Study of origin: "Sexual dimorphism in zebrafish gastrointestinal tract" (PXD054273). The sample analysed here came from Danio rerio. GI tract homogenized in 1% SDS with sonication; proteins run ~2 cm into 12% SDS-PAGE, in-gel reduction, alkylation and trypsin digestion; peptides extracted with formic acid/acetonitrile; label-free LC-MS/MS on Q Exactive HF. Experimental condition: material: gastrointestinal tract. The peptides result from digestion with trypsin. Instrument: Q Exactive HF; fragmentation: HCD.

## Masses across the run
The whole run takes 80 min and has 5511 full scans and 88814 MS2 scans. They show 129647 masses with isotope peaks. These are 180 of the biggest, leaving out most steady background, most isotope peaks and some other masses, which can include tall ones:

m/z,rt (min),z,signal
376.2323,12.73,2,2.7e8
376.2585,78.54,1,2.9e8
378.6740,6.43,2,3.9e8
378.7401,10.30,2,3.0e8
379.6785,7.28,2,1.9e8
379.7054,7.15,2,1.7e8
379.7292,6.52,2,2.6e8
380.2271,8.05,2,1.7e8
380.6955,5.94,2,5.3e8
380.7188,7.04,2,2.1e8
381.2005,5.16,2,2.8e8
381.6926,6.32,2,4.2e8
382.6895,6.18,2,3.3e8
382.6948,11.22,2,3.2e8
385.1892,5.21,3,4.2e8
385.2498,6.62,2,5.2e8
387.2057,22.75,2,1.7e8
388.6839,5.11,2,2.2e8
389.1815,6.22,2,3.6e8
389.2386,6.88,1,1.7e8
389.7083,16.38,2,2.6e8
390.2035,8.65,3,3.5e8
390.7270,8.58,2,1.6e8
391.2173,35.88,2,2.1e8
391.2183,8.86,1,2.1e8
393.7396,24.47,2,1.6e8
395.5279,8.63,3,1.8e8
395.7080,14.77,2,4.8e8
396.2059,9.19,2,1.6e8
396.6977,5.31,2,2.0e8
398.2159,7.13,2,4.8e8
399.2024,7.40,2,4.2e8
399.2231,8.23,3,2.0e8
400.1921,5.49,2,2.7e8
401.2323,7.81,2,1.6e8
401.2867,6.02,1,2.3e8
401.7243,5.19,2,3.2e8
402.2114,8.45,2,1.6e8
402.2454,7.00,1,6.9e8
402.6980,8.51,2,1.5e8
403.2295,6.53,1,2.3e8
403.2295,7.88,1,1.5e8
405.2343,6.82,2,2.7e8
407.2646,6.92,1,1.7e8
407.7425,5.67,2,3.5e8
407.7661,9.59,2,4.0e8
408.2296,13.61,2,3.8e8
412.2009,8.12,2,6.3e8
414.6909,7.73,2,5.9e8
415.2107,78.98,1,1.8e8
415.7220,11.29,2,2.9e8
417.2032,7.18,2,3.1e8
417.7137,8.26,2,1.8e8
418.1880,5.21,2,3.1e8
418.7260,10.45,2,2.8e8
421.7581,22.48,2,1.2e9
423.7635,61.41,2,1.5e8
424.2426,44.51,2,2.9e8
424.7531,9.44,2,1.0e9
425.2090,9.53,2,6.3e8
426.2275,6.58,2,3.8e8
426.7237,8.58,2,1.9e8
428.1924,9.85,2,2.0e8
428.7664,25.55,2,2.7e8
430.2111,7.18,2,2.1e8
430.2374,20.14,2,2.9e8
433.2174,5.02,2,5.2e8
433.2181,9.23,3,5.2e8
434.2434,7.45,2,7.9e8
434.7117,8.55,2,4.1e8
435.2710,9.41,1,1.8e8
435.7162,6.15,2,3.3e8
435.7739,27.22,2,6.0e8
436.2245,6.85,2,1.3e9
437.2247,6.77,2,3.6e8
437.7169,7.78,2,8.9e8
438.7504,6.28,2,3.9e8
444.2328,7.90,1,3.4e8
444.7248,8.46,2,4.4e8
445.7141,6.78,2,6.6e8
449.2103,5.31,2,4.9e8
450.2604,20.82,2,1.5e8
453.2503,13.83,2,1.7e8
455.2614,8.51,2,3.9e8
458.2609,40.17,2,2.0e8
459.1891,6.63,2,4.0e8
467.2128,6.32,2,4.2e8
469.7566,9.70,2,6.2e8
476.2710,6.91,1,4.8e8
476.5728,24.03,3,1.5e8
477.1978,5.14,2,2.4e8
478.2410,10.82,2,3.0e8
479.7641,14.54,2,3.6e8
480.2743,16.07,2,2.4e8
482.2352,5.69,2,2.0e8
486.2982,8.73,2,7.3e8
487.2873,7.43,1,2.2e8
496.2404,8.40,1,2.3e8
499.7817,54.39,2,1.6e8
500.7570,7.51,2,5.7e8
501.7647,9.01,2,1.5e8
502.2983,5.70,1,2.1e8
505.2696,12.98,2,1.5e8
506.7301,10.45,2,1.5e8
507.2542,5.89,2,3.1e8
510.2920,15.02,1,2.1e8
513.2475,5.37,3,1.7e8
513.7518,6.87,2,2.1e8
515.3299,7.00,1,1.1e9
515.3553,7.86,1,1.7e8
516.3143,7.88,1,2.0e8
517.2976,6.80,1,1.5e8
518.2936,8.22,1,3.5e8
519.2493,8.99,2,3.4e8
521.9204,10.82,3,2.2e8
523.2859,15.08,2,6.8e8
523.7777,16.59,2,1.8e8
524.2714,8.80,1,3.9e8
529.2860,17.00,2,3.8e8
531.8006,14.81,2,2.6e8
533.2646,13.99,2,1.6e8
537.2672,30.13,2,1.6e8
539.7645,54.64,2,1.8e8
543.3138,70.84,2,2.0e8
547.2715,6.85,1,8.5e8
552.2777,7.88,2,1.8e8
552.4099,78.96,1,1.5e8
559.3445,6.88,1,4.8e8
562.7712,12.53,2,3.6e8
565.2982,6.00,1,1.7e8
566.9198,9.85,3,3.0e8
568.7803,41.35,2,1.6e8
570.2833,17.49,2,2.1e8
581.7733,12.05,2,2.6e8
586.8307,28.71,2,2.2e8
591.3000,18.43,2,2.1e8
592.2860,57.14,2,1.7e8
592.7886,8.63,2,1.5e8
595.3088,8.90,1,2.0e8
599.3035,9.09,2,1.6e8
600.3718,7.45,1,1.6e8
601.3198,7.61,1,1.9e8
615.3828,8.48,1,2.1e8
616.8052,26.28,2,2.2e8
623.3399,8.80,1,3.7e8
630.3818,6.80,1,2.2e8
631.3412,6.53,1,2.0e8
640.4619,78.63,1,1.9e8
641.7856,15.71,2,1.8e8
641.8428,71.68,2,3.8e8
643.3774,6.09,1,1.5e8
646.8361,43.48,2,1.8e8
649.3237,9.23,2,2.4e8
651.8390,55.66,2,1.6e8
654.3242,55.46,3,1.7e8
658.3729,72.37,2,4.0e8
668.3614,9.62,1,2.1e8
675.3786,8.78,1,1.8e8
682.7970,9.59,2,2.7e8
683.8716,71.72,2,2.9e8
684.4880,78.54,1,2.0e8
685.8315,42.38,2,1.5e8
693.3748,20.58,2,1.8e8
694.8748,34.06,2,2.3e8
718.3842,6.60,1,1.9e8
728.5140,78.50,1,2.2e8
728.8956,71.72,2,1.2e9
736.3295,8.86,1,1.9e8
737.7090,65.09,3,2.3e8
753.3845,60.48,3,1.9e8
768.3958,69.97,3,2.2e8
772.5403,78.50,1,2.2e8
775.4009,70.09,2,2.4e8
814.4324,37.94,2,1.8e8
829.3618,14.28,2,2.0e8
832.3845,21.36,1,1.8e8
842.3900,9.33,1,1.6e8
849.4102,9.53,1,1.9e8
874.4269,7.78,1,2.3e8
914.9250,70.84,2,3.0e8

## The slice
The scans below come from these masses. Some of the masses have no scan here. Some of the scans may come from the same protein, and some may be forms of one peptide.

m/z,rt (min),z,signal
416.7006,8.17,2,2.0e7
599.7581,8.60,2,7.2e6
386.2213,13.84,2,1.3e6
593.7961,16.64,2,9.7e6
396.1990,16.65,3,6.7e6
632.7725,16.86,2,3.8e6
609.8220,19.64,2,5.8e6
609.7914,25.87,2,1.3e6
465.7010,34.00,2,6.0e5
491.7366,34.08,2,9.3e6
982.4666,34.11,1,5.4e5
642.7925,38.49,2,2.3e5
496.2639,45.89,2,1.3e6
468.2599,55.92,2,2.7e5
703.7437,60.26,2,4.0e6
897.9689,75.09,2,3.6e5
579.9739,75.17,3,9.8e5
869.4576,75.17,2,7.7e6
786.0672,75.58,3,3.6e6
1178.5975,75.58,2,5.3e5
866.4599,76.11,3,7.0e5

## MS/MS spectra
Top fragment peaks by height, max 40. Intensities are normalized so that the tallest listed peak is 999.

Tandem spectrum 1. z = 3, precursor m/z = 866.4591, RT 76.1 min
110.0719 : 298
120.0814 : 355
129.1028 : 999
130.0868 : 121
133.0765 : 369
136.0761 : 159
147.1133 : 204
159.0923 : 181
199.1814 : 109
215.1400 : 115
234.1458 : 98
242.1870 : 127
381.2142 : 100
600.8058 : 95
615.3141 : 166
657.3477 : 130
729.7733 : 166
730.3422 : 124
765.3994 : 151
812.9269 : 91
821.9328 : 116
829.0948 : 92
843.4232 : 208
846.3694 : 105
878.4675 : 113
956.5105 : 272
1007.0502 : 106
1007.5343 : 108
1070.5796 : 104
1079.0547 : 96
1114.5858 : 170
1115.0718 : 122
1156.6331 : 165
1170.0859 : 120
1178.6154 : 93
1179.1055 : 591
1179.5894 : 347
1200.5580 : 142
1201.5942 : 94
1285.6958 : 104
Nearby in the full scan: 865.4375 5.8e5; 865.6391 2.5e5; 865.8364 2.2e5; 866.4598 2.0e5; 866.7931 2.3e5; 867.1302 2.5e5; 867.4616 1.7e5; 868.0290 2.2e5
Top candidate: IKEAFDRNPELQSLLLDSFFSK
Certainty: very high, 99%
Interpreted peaks: 147.1133 [y1]; 234.1458 [y2]; 381.2142 [y3]; 615.3141 [y5]; 730.3422 [y6]; 843.4232 [y7]; 956.5105 [y8]; 1156.6331 [y10]; 242.1870 [b2]; 600.8058 [b10²⁺]; 657.3477 [b11²⁺]; 129.1028 [y1-H2O]; 130.0868 [y1-NH3]; 1170.0859 [y20-NH3²⁺]; 812.9269 [b14-NH3²⁺]; 120.0814 [imm. F]

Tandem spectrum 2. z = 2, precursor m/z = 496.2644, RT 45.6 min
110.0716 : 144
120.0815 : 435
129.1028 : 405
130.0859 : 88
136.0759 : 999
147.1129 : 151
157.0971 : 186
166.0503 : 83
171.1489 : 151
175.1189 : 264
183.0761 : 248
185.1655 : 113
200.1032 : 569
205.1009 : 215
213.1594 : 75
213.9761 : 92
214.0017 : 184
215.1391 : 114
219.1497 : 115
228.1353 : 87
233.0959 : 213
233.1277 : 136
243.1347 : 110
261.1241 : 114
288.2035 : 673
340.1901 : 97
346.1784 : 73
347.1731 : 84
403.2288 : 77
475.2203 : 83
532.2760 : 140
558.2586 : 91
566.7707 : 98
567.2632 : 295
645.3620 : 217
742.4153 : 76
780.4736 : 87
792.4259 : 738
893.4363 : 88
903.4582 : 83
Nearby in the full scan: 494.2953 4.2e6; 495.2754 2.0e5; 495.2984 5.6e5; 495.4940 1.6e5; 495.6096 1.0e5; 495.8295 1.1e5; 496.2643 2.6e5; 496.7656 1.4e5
Top candidate: AQFLEDIR
Certainty: very high, 99%
Interpreted peaks: 175.1189 [y1]; 288.2035 [y2]; 403.2288 [y3]; 532.2760 [y4]; 645.3620 [y5]; 792.4259 [y6]; 200.1032 [b2]; 347.1731 [b3]; 903.4582 [y7-NH3]; 183.0761 [b2-NH3]; 215.1391 [int LE-CO]; 243.1347 [int LE]; 120.0815 [imm. F]

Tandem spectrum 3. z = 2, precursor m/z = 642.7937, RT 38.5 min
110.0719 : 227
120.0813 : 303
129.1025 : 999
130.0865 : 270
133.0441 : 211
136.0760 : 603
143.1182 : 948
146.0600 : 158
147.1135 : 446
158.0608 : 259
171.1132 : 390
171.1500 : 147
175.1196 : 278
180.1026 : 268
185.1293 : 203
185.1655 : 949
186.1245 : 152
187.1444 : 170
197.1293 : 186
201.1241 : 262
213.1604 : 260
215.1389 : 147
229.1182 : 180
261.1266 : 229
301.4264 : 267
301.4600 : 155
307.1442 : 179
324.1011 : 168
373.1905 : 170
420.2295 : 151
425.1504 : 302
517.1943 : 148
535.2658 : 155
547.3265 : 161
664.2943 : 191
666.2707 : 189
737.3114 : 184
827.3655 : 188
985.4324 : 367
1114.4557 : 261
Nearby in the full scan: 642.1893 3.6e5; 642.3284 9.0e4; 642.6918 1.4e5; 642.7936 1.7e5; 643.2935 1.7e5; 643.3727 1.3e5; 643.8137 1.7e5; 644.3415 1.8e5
Top candidate: GIEGTYEDLC[Carbamidomethyl]K
Certainty: very high, 99%
Interpreted peaks: 147.1135 [y1]; 307.1442 [y2]; 420.2295 [y3]; 664.2943 [y5]; 827.3655 [y6]; 985.4324 [y8]; 171.1132 [b2]; 129.1025 [y1-H2O]; 130.0865 [y1-NH3]; 143.1182 [a2]; 133.0441 [imm. C(cam)]; 136.0760 [imm. Y]

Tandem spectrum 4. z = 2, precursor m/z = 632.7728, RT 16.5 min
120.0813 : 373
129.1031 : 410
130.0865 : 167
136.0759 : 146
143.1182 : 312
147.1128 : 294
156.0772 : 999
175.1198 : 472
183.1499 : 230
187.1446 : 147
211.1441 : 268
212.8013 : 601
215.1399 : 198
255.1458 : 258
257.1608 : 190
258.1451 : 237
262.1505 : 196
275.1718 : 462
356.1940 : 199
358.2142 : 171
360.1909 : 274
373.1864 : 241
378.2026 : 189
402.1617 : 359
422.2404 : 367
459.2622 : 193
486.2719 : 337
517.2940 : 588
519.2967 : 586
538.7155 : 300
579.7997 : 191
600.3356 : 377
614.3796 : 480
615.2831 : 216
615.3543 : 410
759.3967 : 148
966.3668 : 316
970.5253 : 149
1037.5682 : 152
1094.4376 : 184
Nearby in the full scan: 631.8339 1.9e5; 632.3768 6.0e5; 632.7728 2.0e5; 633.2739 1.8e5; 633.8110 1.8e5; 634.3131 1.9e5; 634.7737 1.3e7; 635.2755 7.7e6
Top candidate: AVQDC[Carbamidomethyl]QDSWR
Certainty: high, 90%
Interpreted peaks: 175.1198 [y1]; 966.3668 [y7]; 1094.4376 [y8]; 538.7155 [y8-H2O²⁺]; 143.1182 [a2]

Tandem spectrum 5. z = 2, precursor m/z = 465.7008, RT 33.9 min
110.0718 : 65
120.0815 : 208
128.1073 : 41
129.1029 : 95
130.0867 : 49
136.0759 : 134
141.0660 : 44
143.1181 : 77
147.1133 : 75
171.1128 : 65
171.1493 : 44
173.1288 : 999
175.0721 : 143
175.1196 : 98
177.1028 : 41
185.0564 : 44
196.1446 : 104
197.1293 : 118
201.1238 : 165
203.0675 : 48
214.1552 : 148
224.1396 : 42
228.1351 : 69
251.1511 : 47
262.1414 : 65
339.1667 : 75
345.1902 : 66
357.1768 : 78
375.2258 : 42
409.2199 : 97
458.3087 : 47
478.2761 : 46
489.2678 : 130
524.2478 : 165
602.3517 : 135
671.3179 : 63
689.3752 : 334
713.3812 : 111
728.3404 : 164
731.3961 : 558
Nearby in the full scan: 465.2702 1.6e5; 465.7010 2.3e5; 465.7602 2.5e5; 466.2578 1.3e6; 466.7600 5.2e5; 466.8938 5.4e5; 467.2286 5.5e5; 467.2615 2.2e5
Top candidate: DSGFDFSR
Certainty: very high, 99%
Interpreted peaks: 175.1196 [y1]; 409.2199 [y3]; 524.2478 [y4]; 671.3179 [y5]; 728.3404 [y6]; 203.0675 [b2]; 185.0564 [b2-H2O]; 175.0721 [a2]; 120.0815 [imm. F]

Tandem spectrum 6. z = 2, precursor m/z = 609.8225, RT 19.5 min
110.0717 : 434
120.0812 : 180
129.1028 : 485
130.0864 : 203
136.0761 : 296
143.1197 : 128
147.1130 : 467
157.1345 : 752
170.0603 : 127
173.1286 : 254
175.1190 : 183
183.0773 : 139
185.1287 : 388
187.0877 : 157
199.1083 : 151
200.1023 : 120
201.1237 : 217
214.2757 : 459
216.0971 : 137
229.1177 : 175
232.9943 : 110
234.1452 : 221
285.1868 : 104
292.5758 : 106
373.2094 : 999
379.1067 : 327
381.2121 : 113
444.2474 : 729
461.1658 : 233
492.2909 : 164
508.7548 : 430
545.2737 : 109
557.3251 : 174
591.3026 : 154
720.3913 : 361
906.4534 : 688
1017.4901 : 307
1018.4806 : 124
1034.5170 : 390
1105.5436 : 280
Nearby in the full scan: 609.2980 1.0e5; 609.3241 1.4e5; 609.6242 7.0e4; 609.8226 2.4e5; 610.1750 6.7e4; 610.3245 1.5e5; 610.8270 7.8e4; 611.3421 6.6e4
Top candidate: LAQGEYIAPEK
Certainty: very high, 99%
Interpreted peaks: 147.1130 [y1]; 373.2094 [y3]; 444.2474 [y4]; 557.3251 [y5]; 720.3913 [y6]; 906.4534 [y8]; 1034.5170 [y9]; 1105.5436 [y10]; 185.1287 [b2]; 129.1028 [y1-H2O]; 130.0864 [y1-NH3]; 1017.4901 [y9-NH3]; 508.7548 [y9-H2O²⁺]; 157.1345 [a2]; 285.1868 [a3]; 200.1023 [int AQ]; 136.0761 [imm. Y]

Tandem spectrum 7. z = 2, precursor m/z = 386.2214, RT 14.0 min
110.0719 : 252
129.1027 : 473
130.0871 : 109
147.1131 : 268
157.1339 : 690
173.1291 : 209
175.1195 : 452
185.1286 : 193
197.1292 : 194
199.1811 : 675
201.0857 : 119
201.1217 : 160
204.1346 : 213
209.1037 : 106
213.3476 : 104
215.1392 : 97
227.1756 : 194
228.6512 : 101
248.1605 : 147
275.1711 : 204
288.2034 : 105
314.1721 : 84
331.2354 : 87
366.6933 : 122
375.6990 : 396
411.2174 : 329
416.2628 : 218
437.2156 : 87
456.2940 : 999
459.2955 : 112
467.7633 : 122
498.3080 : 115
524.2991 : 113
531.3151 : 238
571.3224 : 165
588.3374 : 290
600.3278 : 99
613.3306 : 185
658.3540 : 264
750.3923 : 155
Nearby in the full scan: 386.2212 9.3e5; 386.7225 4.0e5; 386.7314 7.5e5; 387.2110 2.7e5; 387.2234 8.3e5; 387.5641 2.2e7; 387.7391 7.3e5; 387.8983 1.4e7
Top candidate: LSDPAIR
Certainty: high, 95%
Interpreted peaks: 175.1195 [y1]; 288.2034 [y2]; 456.2940 [y4]; 228.6512 [y4²⁺]; 571.3224 [y5]; 658.3540 [y6]; 201.1217 [b2]; 173.1291 [a2]

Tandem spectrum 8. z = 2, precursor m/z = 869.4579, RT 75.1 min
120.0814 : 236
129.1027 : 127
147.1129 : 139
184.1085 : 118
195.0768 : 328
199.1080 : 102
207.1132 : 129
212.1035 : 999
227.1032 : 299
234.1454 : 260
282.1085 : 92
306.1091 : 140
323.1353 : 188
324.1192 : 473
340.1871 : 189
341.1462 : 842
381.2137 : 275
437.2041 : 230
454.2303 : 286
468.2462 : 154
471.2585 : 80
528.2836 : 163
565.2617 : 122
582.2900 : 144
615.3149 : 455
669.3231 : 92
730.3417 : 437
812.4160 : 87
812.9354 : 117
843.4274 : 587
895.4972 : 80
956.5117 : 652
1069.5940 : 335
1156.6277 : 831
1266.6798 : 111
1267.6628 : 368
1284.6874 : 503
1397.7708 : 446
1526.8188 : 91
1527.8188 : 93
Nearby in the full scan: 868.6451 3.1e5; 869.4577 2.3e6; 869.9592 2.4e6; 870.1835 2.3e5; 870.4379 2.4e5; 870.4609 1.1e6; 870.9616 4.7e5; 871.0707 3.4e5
Relative to scan 1, this peptide measures about 859.45 Da lighter. Recurring here: that scan's y1, y2, y3, y5, y6, y7, y8 and y10.
Top candidate: NPELQSLLLDSFFSK
Certainty: very high, 99%
Interpreted peaks: 147.1129 [y1]; 234.1454 [y2]; 381.2137 [y3]; 528.2836 [y4]; 615.3149 [y5]; 730.3417 [y6]; 843.4274 [y7]; 956.5117 [y8]; 1069.5940 [y9]; 1156.6277 [y10]; 1284.6874 [y11]; 1397.7708 [y12]; 1526.8188 [y13]; 212.1035 [b2]; 341.1462 [b3]; 454.2303 [b4]; 582.2900 [b5]; 669.3231 [b6]; 895.4972 [b8]; 129.1027 [y1-H2O]; 1266.6798 [y11-H2O]; 1267.6628 [y11-NH3]; 195.0768 [b2-NH3]; 323.1353 [b3-H2O]; 324.1192 [b3-NH3]; 437.2041 [b4-NH3]; 565.2617 [b5-NH3]; 184.1085 [a2]; 199.1080 [int PE-CO]; 227.1032 [int PE]; 340.1871 [int PEL]; 468.2462 [int PELQ]; 120.0814 [imm. F]; 1527.8188 [y13 M+1]

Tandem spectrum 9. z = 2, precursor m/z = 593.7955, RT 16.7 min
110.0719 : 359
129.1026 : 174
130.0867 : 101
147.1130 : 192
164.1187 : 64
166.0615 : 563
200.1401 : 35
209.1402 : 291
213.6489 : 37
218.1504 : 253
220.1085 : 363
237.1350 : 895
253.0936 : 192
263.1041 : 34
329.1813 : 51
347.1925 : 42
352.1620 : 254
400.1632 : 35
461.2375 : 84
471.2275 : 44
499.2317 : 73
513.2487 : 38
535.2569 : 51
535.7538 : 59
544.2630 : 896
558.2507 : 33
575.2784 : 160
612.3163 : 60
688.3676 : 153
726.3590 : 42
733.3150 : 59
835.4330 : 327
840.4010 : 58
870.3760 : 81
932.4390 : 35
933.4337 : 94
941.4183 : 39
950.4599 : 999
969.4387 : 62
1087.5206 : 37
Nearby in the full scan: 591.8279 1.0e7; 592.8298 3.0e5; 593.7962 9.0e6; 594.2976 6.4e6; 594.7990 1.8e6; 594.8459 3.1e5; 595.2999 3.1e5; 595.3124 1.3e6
Top candidate: VHDFLNNEAK
Certainty: very high, 99%
Interpreted peaks: 147.1130 [y1]; 218.1504 [y2]; 347.1925 [y3]; 461.2375 [y4]; 575.2784 [y5]; 688.3676 [y6]; 835.4330 [y7]; 950.4599 [y8]; 1087.5206 [y9]; 544.2630 [y9²⁺]; 237.1350 [b2]; 352.1620 [b3]; 499.2317 [b4]; 612.3163 [b5]; 726.3590 [b6]; 840.4010 [b7]; 969.4387 [b8]; 129.1026 [y1-H2O]; 130.0867 [y1-NH3]; 200.1401 [y2-H2O]; 329.1813 [y3-H2O]; 558.2507 [y5-NH3]; 933.4337 [y8-NH3]; 535.2569 [y9-H2O²⁺]; 535.7538 [y9-NH3²⁺]; 209.1402 [a2]; 253.0936 [int HD]; 263.1041 [int DF]; 400.1632 [int HDF]; 513.2487 [int HDFL]; 110.0719 [imm. H]

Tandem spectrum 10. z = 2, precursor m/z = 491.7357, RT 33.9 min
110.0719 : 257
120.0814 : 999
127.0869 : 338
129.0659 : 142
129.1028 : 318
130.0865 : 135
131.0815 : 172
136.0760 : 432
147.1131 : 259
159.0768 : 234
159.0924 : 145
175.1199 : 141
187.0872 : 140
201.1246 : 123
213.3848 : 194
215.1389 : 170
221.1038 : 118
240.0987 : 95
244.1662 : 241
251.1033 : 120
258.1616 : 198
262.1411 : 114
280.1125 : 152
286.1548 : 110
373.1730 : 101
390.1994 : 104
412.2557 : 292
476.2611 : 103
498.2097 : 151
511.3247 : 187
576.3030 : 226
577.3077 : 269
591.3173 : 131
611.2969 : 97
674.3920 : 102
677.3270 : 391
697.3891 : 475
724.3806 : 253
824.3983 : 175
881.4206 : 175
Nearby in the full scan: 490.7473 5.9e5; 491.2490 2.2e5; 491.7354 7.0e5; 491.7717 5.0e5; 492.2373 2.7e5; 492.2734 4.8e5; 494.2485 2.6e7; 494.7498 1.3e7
Top candidate: TGFTWQDK
Certainty: very high, 99%
Interpreted peaks: 147.1131 [y1]; 262.1411 [y2]; 390.1994 [y3]; 677.3270 [y5]; 824.3983 [y6]; 881.4206 [y7]; 159.0768 [b2]; 129.1028 [y1-H2O]; 130.0865 [y1-NH3]; 373.1730 [y3-NH3]; 131.0815 [a2]; 120.0814 [imm. F]; 159.0924 [imm. W]

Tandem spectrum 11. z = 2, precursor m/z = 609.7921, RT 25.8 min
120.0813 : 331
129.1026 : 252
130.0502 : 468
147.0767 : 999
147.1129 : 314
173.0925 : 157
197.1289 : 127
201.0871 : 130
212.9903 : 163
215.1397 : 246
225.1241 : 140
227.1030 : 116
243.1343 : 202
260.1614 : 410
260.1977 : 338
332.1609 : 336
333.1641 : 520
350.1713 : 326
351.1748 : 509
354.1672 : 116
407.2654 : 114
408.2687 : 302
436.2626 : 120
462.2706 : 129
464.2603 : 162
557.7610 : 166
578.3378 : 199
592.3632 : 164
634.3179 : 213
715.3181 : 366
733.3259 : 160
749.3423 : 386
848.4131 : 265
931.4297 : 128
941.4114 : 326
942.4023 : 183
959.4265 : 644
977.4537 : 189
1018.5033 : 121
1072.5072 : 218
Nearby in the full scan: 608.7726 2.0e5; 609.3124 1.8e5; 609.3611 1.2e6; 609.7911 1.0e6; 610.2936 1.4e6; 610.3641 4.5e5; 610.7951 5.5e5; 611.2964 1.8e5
Top candidate: EAFDRNPELQ
Certainty: moderate, 70%
Interpreted peaks: 147.0767 [y1]; 260.1614 [y2]; 1018.5033 [y8]; 201.0871 [b2]; 733.3259 [b6]; 959.4265 [b8]; 1072.5072 [b9]; 130.0502 [y1-NH3]; 243.1343 [y2-NH3]; 715.3181 [b6-H2O]; 941.4114 [b8-H2O]; 942.4023 [b8-NH3]; 173.0925 [a2]; 931.4297 [a8]; 227.1030 [int PE]; 120.0813 [imm. F]

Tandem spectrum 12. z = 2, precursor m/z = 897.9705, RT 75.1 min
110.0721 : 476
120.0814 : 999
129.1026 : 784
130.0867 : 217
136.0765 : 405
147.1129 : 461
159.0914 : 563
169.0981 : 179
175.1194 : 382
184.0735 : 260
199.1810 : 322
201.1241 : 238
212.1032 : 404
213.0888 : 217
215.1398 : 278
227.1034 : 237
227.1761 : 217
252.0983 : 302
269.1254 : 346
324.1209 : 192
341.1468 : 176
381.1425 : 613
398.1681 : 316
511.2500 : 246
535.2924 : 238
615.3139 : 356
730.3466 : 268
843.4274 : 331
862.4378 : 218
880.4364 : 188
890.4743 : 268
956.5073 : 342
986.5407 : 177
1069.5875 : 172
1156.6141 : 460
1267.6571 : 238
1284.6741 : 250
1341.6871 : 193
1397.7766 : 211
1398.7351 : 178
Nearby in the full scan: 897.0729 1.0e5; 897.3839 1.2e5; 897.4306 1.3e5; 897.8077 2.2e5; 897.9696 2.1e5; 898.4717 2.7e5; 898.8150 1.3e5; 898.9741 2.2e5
Compared with scan 8, this peptide measures about 57.03 Da heavier. Recurring here: scan 8's y5, y6, y7, y8, y9, y10, y11 and y12. Moved by the same mass: scan 8's b3 to 398.1681, b4 to 511.2500.
Top candidate: NPE[Carbamidomethyl]LQSLLLDSFFSK
Certainty: low, 55%
Also possible: [Carbamidomethyl]-NPELQSLLLDSFFSK [very low, 10%]
The fragments leave the site open.
Interpreted peaks (top candidate): 147.1129 [y1]; 615.3139 [y5]; 730.3466 [y6]; 843.4274 [y7]; 956.5073 [y8]; 1069.5875 [y9]; 535.2924 [y9²⁺]; 1156.6141 [y10]; 1284.6741 [y11]; 1397.7766 [y12]; 212.1032 [b2]; 398.1681 [b3]; 511.2500 [b4]; 1267.6571 [b11]; 129.1026 [y1-H2O]; 130.0867 [y1-NH3]; 381.1425 [b3-NH3]; 199.1810 [int LL-CO]; 201.1241 [int SL]; 227.1761 [int LL]; 120.0814 [imm. F]

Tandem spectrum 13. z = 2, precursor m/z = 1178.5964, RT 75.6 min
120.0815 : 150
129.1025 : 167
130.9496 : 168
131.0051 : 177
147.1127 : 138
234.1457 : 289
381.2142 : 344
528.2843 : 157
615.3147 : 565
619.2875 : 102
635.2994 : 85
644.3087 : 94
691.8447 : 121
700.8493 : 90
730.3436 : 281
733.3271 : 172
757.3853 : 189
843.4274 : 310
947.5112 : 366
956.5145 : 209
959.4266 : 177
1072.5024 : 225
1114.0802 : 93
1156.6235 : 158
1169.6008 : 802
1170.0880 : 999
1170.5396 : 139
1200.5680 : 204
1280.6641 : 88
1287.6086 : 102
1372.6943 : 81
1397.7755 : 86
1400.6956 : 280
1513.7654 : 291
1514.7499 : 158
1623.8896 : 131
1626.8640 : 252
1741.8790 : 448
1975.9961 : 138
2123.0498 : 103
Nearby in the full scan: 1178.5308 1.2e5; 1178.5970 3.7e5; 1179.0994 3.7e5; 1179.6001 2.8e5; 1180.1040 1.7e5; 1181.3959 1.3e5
Against scan 1, this peptide measures about 241.18 Da lighter. The peaks in common include that scan's y1, y2, y3, y5, y6, y7, y8 and y10.
Top candidate: EAFDRNPELQSLLLDSFFSK
Certainty: very high, 99%
Interpreted peaks: 147.1127 [y1]; 234.1457 [y2]; 381.2142 [y3]; 528.2843 [y4]; 615.3147 [y5]; 730.3436 [y6]; 843.4274 [y7]; 956.5145 [y8]; 1156.6235 [y10]; 1397.7755 [y12]; 1623.8896 [y14]; 947.5112 [y16²⁺]; 1114.0802 [y19²⁺]; 619.2875 [b5]; 733.3271 [b6]; 959.4266 [b8]; 1072.5024 [b9]; 1200.5680 [b10]; 1287.6086 [b11]; 644.3087 [b11²⁺]; 1400.6956 [b12]; 700.8493 [b12²⁺]; 1513.7654 [b13]; 757.3853 [b13²⁺]; 1626.8640 [b14]; 1741.8790 [b15]; 1975.9961 [b17]; 2123.0498 [b18]; 129.1025 [y1-H2O]; 635.2994 [b11-H2O²⁺]; 691.8447 [b12-H2O²⁺]; 1372.6943 [a12]; 1169.6008 [precursor-H2O²⁺]; 1170.0880 [precursor-NH3²⁺]; 120.0815 [imm. F]

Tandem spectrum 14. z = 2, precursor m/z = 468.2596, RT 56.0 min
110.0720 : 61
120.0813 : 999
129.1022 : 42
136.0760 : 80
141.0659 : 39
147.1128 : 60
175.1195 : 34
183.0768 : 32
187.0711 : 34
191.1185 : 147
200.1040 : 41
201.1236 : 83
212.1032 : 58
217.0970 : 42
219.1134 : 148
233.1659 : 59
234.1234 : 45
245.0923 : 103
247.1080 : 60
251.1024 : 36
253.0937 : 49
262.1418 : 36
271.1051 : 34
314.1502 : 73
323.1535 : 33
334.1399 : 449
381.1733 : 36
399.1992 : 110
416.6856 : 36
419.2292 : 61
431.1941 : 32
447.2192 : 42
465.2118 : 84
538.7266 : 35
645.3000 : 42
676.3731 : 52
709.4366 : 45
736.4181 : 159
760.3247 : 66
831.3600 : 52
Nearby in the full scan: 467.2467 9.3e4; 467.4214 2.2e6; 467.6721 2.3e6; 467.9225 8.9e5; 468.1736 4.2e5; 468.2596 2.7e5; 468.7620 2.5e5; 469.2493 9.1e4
Top candidate: not identified

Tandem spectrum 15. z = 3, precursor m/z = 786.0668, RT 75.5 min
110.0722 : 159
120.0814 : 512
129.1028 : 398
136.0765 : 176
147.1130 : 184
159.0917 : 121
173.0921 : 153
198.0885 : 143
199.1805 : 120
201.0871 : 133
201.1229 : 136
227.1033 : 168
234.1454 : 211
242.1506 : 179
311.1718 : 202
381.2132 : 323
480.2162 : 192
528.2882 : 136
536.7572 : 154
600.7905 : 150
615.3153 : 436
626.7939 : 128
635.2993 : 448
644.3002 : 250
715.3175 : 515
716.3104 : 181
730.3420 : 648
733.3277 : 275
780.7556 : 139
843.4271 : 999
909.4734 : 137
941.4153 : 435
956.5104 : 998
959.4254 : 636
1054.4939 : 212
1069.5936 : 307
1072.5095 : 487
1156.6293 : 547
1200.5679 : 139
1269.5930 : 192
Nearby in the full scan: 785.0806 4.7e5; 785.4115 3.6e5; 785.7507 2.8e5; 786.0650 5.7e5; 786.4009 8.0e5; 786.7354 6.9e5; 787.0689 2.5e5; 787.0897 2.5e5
The same neutral mass as scan 13, at another charge and at about the same time. The peaks in common include scan 13's y2, y3, y4, y5, y6, y7, y8 and y10.
Top candidate: EAFDRNPELQSLLLDSFFSK
Certainty: very high, 99%
Interpreted peaks: 147.1130 [y1]; 234.1454 [y2]; 381.2132 [y3]; 528.2882 [y4]; 615.3153 [y5]; 730.3420 [y6]; 843.4271 [y7]; 956.5104 [y8]; 1069.5936 [y9]; 1156.6293 [y10]; 201.0871 [b2]; 733.3277 [b6]; 959.4254 [b8]; 480.2162 [b8²⁺]; 1072.5095 [b9]; 536.7572 [b9²⁺]; 1200.5679 [b10]; 600.7905 [b10²⁺]; 644.3002 [b11²⁺]; 129.1028 [y1-H2O]; 715.3175 [b6-H2O]; 941.4153 [b8-H2O]; 1054.4939 [b9-H2O]; 1269.5930 [b11-H2O]; 635.2993 [b11-H2O²⁺]; 173.0921 [a2]; 201.1229 [int SL]; 227.1033 [int PE]; 242.1506 [int LQ]; 120.0814 [imm. F]

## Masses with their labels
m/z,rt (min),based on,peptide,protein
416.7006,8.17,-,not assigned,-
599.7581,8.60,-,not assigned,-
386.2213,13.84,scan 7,LSDPAIR,xpnpep1
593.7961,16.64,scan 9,VHDFLNNEAK,pgd
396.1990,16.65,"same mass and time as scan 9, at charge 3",VHDFLNNEAK,pgd
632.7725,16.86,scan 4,AVQDC[Carbamidomethyl]QDSWR,pgd
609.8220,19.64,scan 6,LAQGEYIAPEK,acsl1b
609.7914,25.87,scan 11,EAFDRNPELQ (uncertain),"pgd, if the peptide is right"
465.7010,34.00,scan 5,DSGFDFSR,xylb
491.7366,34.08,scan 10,TGFTWQDK,xpnpep1
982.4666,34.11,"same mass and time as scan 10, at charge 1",TGFTWQDK,xpnpep1
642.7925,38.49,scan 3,GIEGTYEDLC[Carbamidomethyl]K,acsl1b
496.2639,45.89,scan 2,AQFLEDIR,pgd
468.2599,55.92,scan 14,not assigned,-
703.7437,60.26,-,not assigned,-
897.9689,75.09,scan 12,NPE[Carbamidomethyl]LQSLLLDSFFSK (uncertain),"pgd, if the peptide is right"
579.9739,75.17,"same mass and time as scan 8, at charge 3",NPELQSLLLDSFFSK,pgd
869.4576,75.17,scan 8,NPELQSLLLDSFFSK,pgd
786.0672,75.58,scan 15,EAFDRNPELQSLLLDSFFSK,pgd
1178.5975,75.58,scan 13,EAFDRNPELQSLLLDSFFSK,pgd
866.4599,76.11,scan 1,IKEAFDRNPELQSLLLDSFFSK,pgd

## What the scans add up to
- Scans 1, 2, 4, 8, 9, 13 and 15: 6 peptides of 6-phosphogluconate dehydrogenase, decarboxylating (pgd, F1Q883). These scans cover residues 67-76, 345-352 and 404-435 of its 511 residues. Scans 11 and 12 may belong here too.
- Scans 3 and 6: 2 peptides of Long-chain-fatty-acid--CoA ligase 1b isoform X1 (acsl1b, A0AC58H651). These scans cover residues 561-571 and 615-625 of its 697 residues.
- Scans 7 and 10: 2 peptides of Xaa-Pro aminopeptidase 1 (xpnpep1, A0A286Y8E9). These scans cover residues 179-186 and 247-253 of its 625 residues.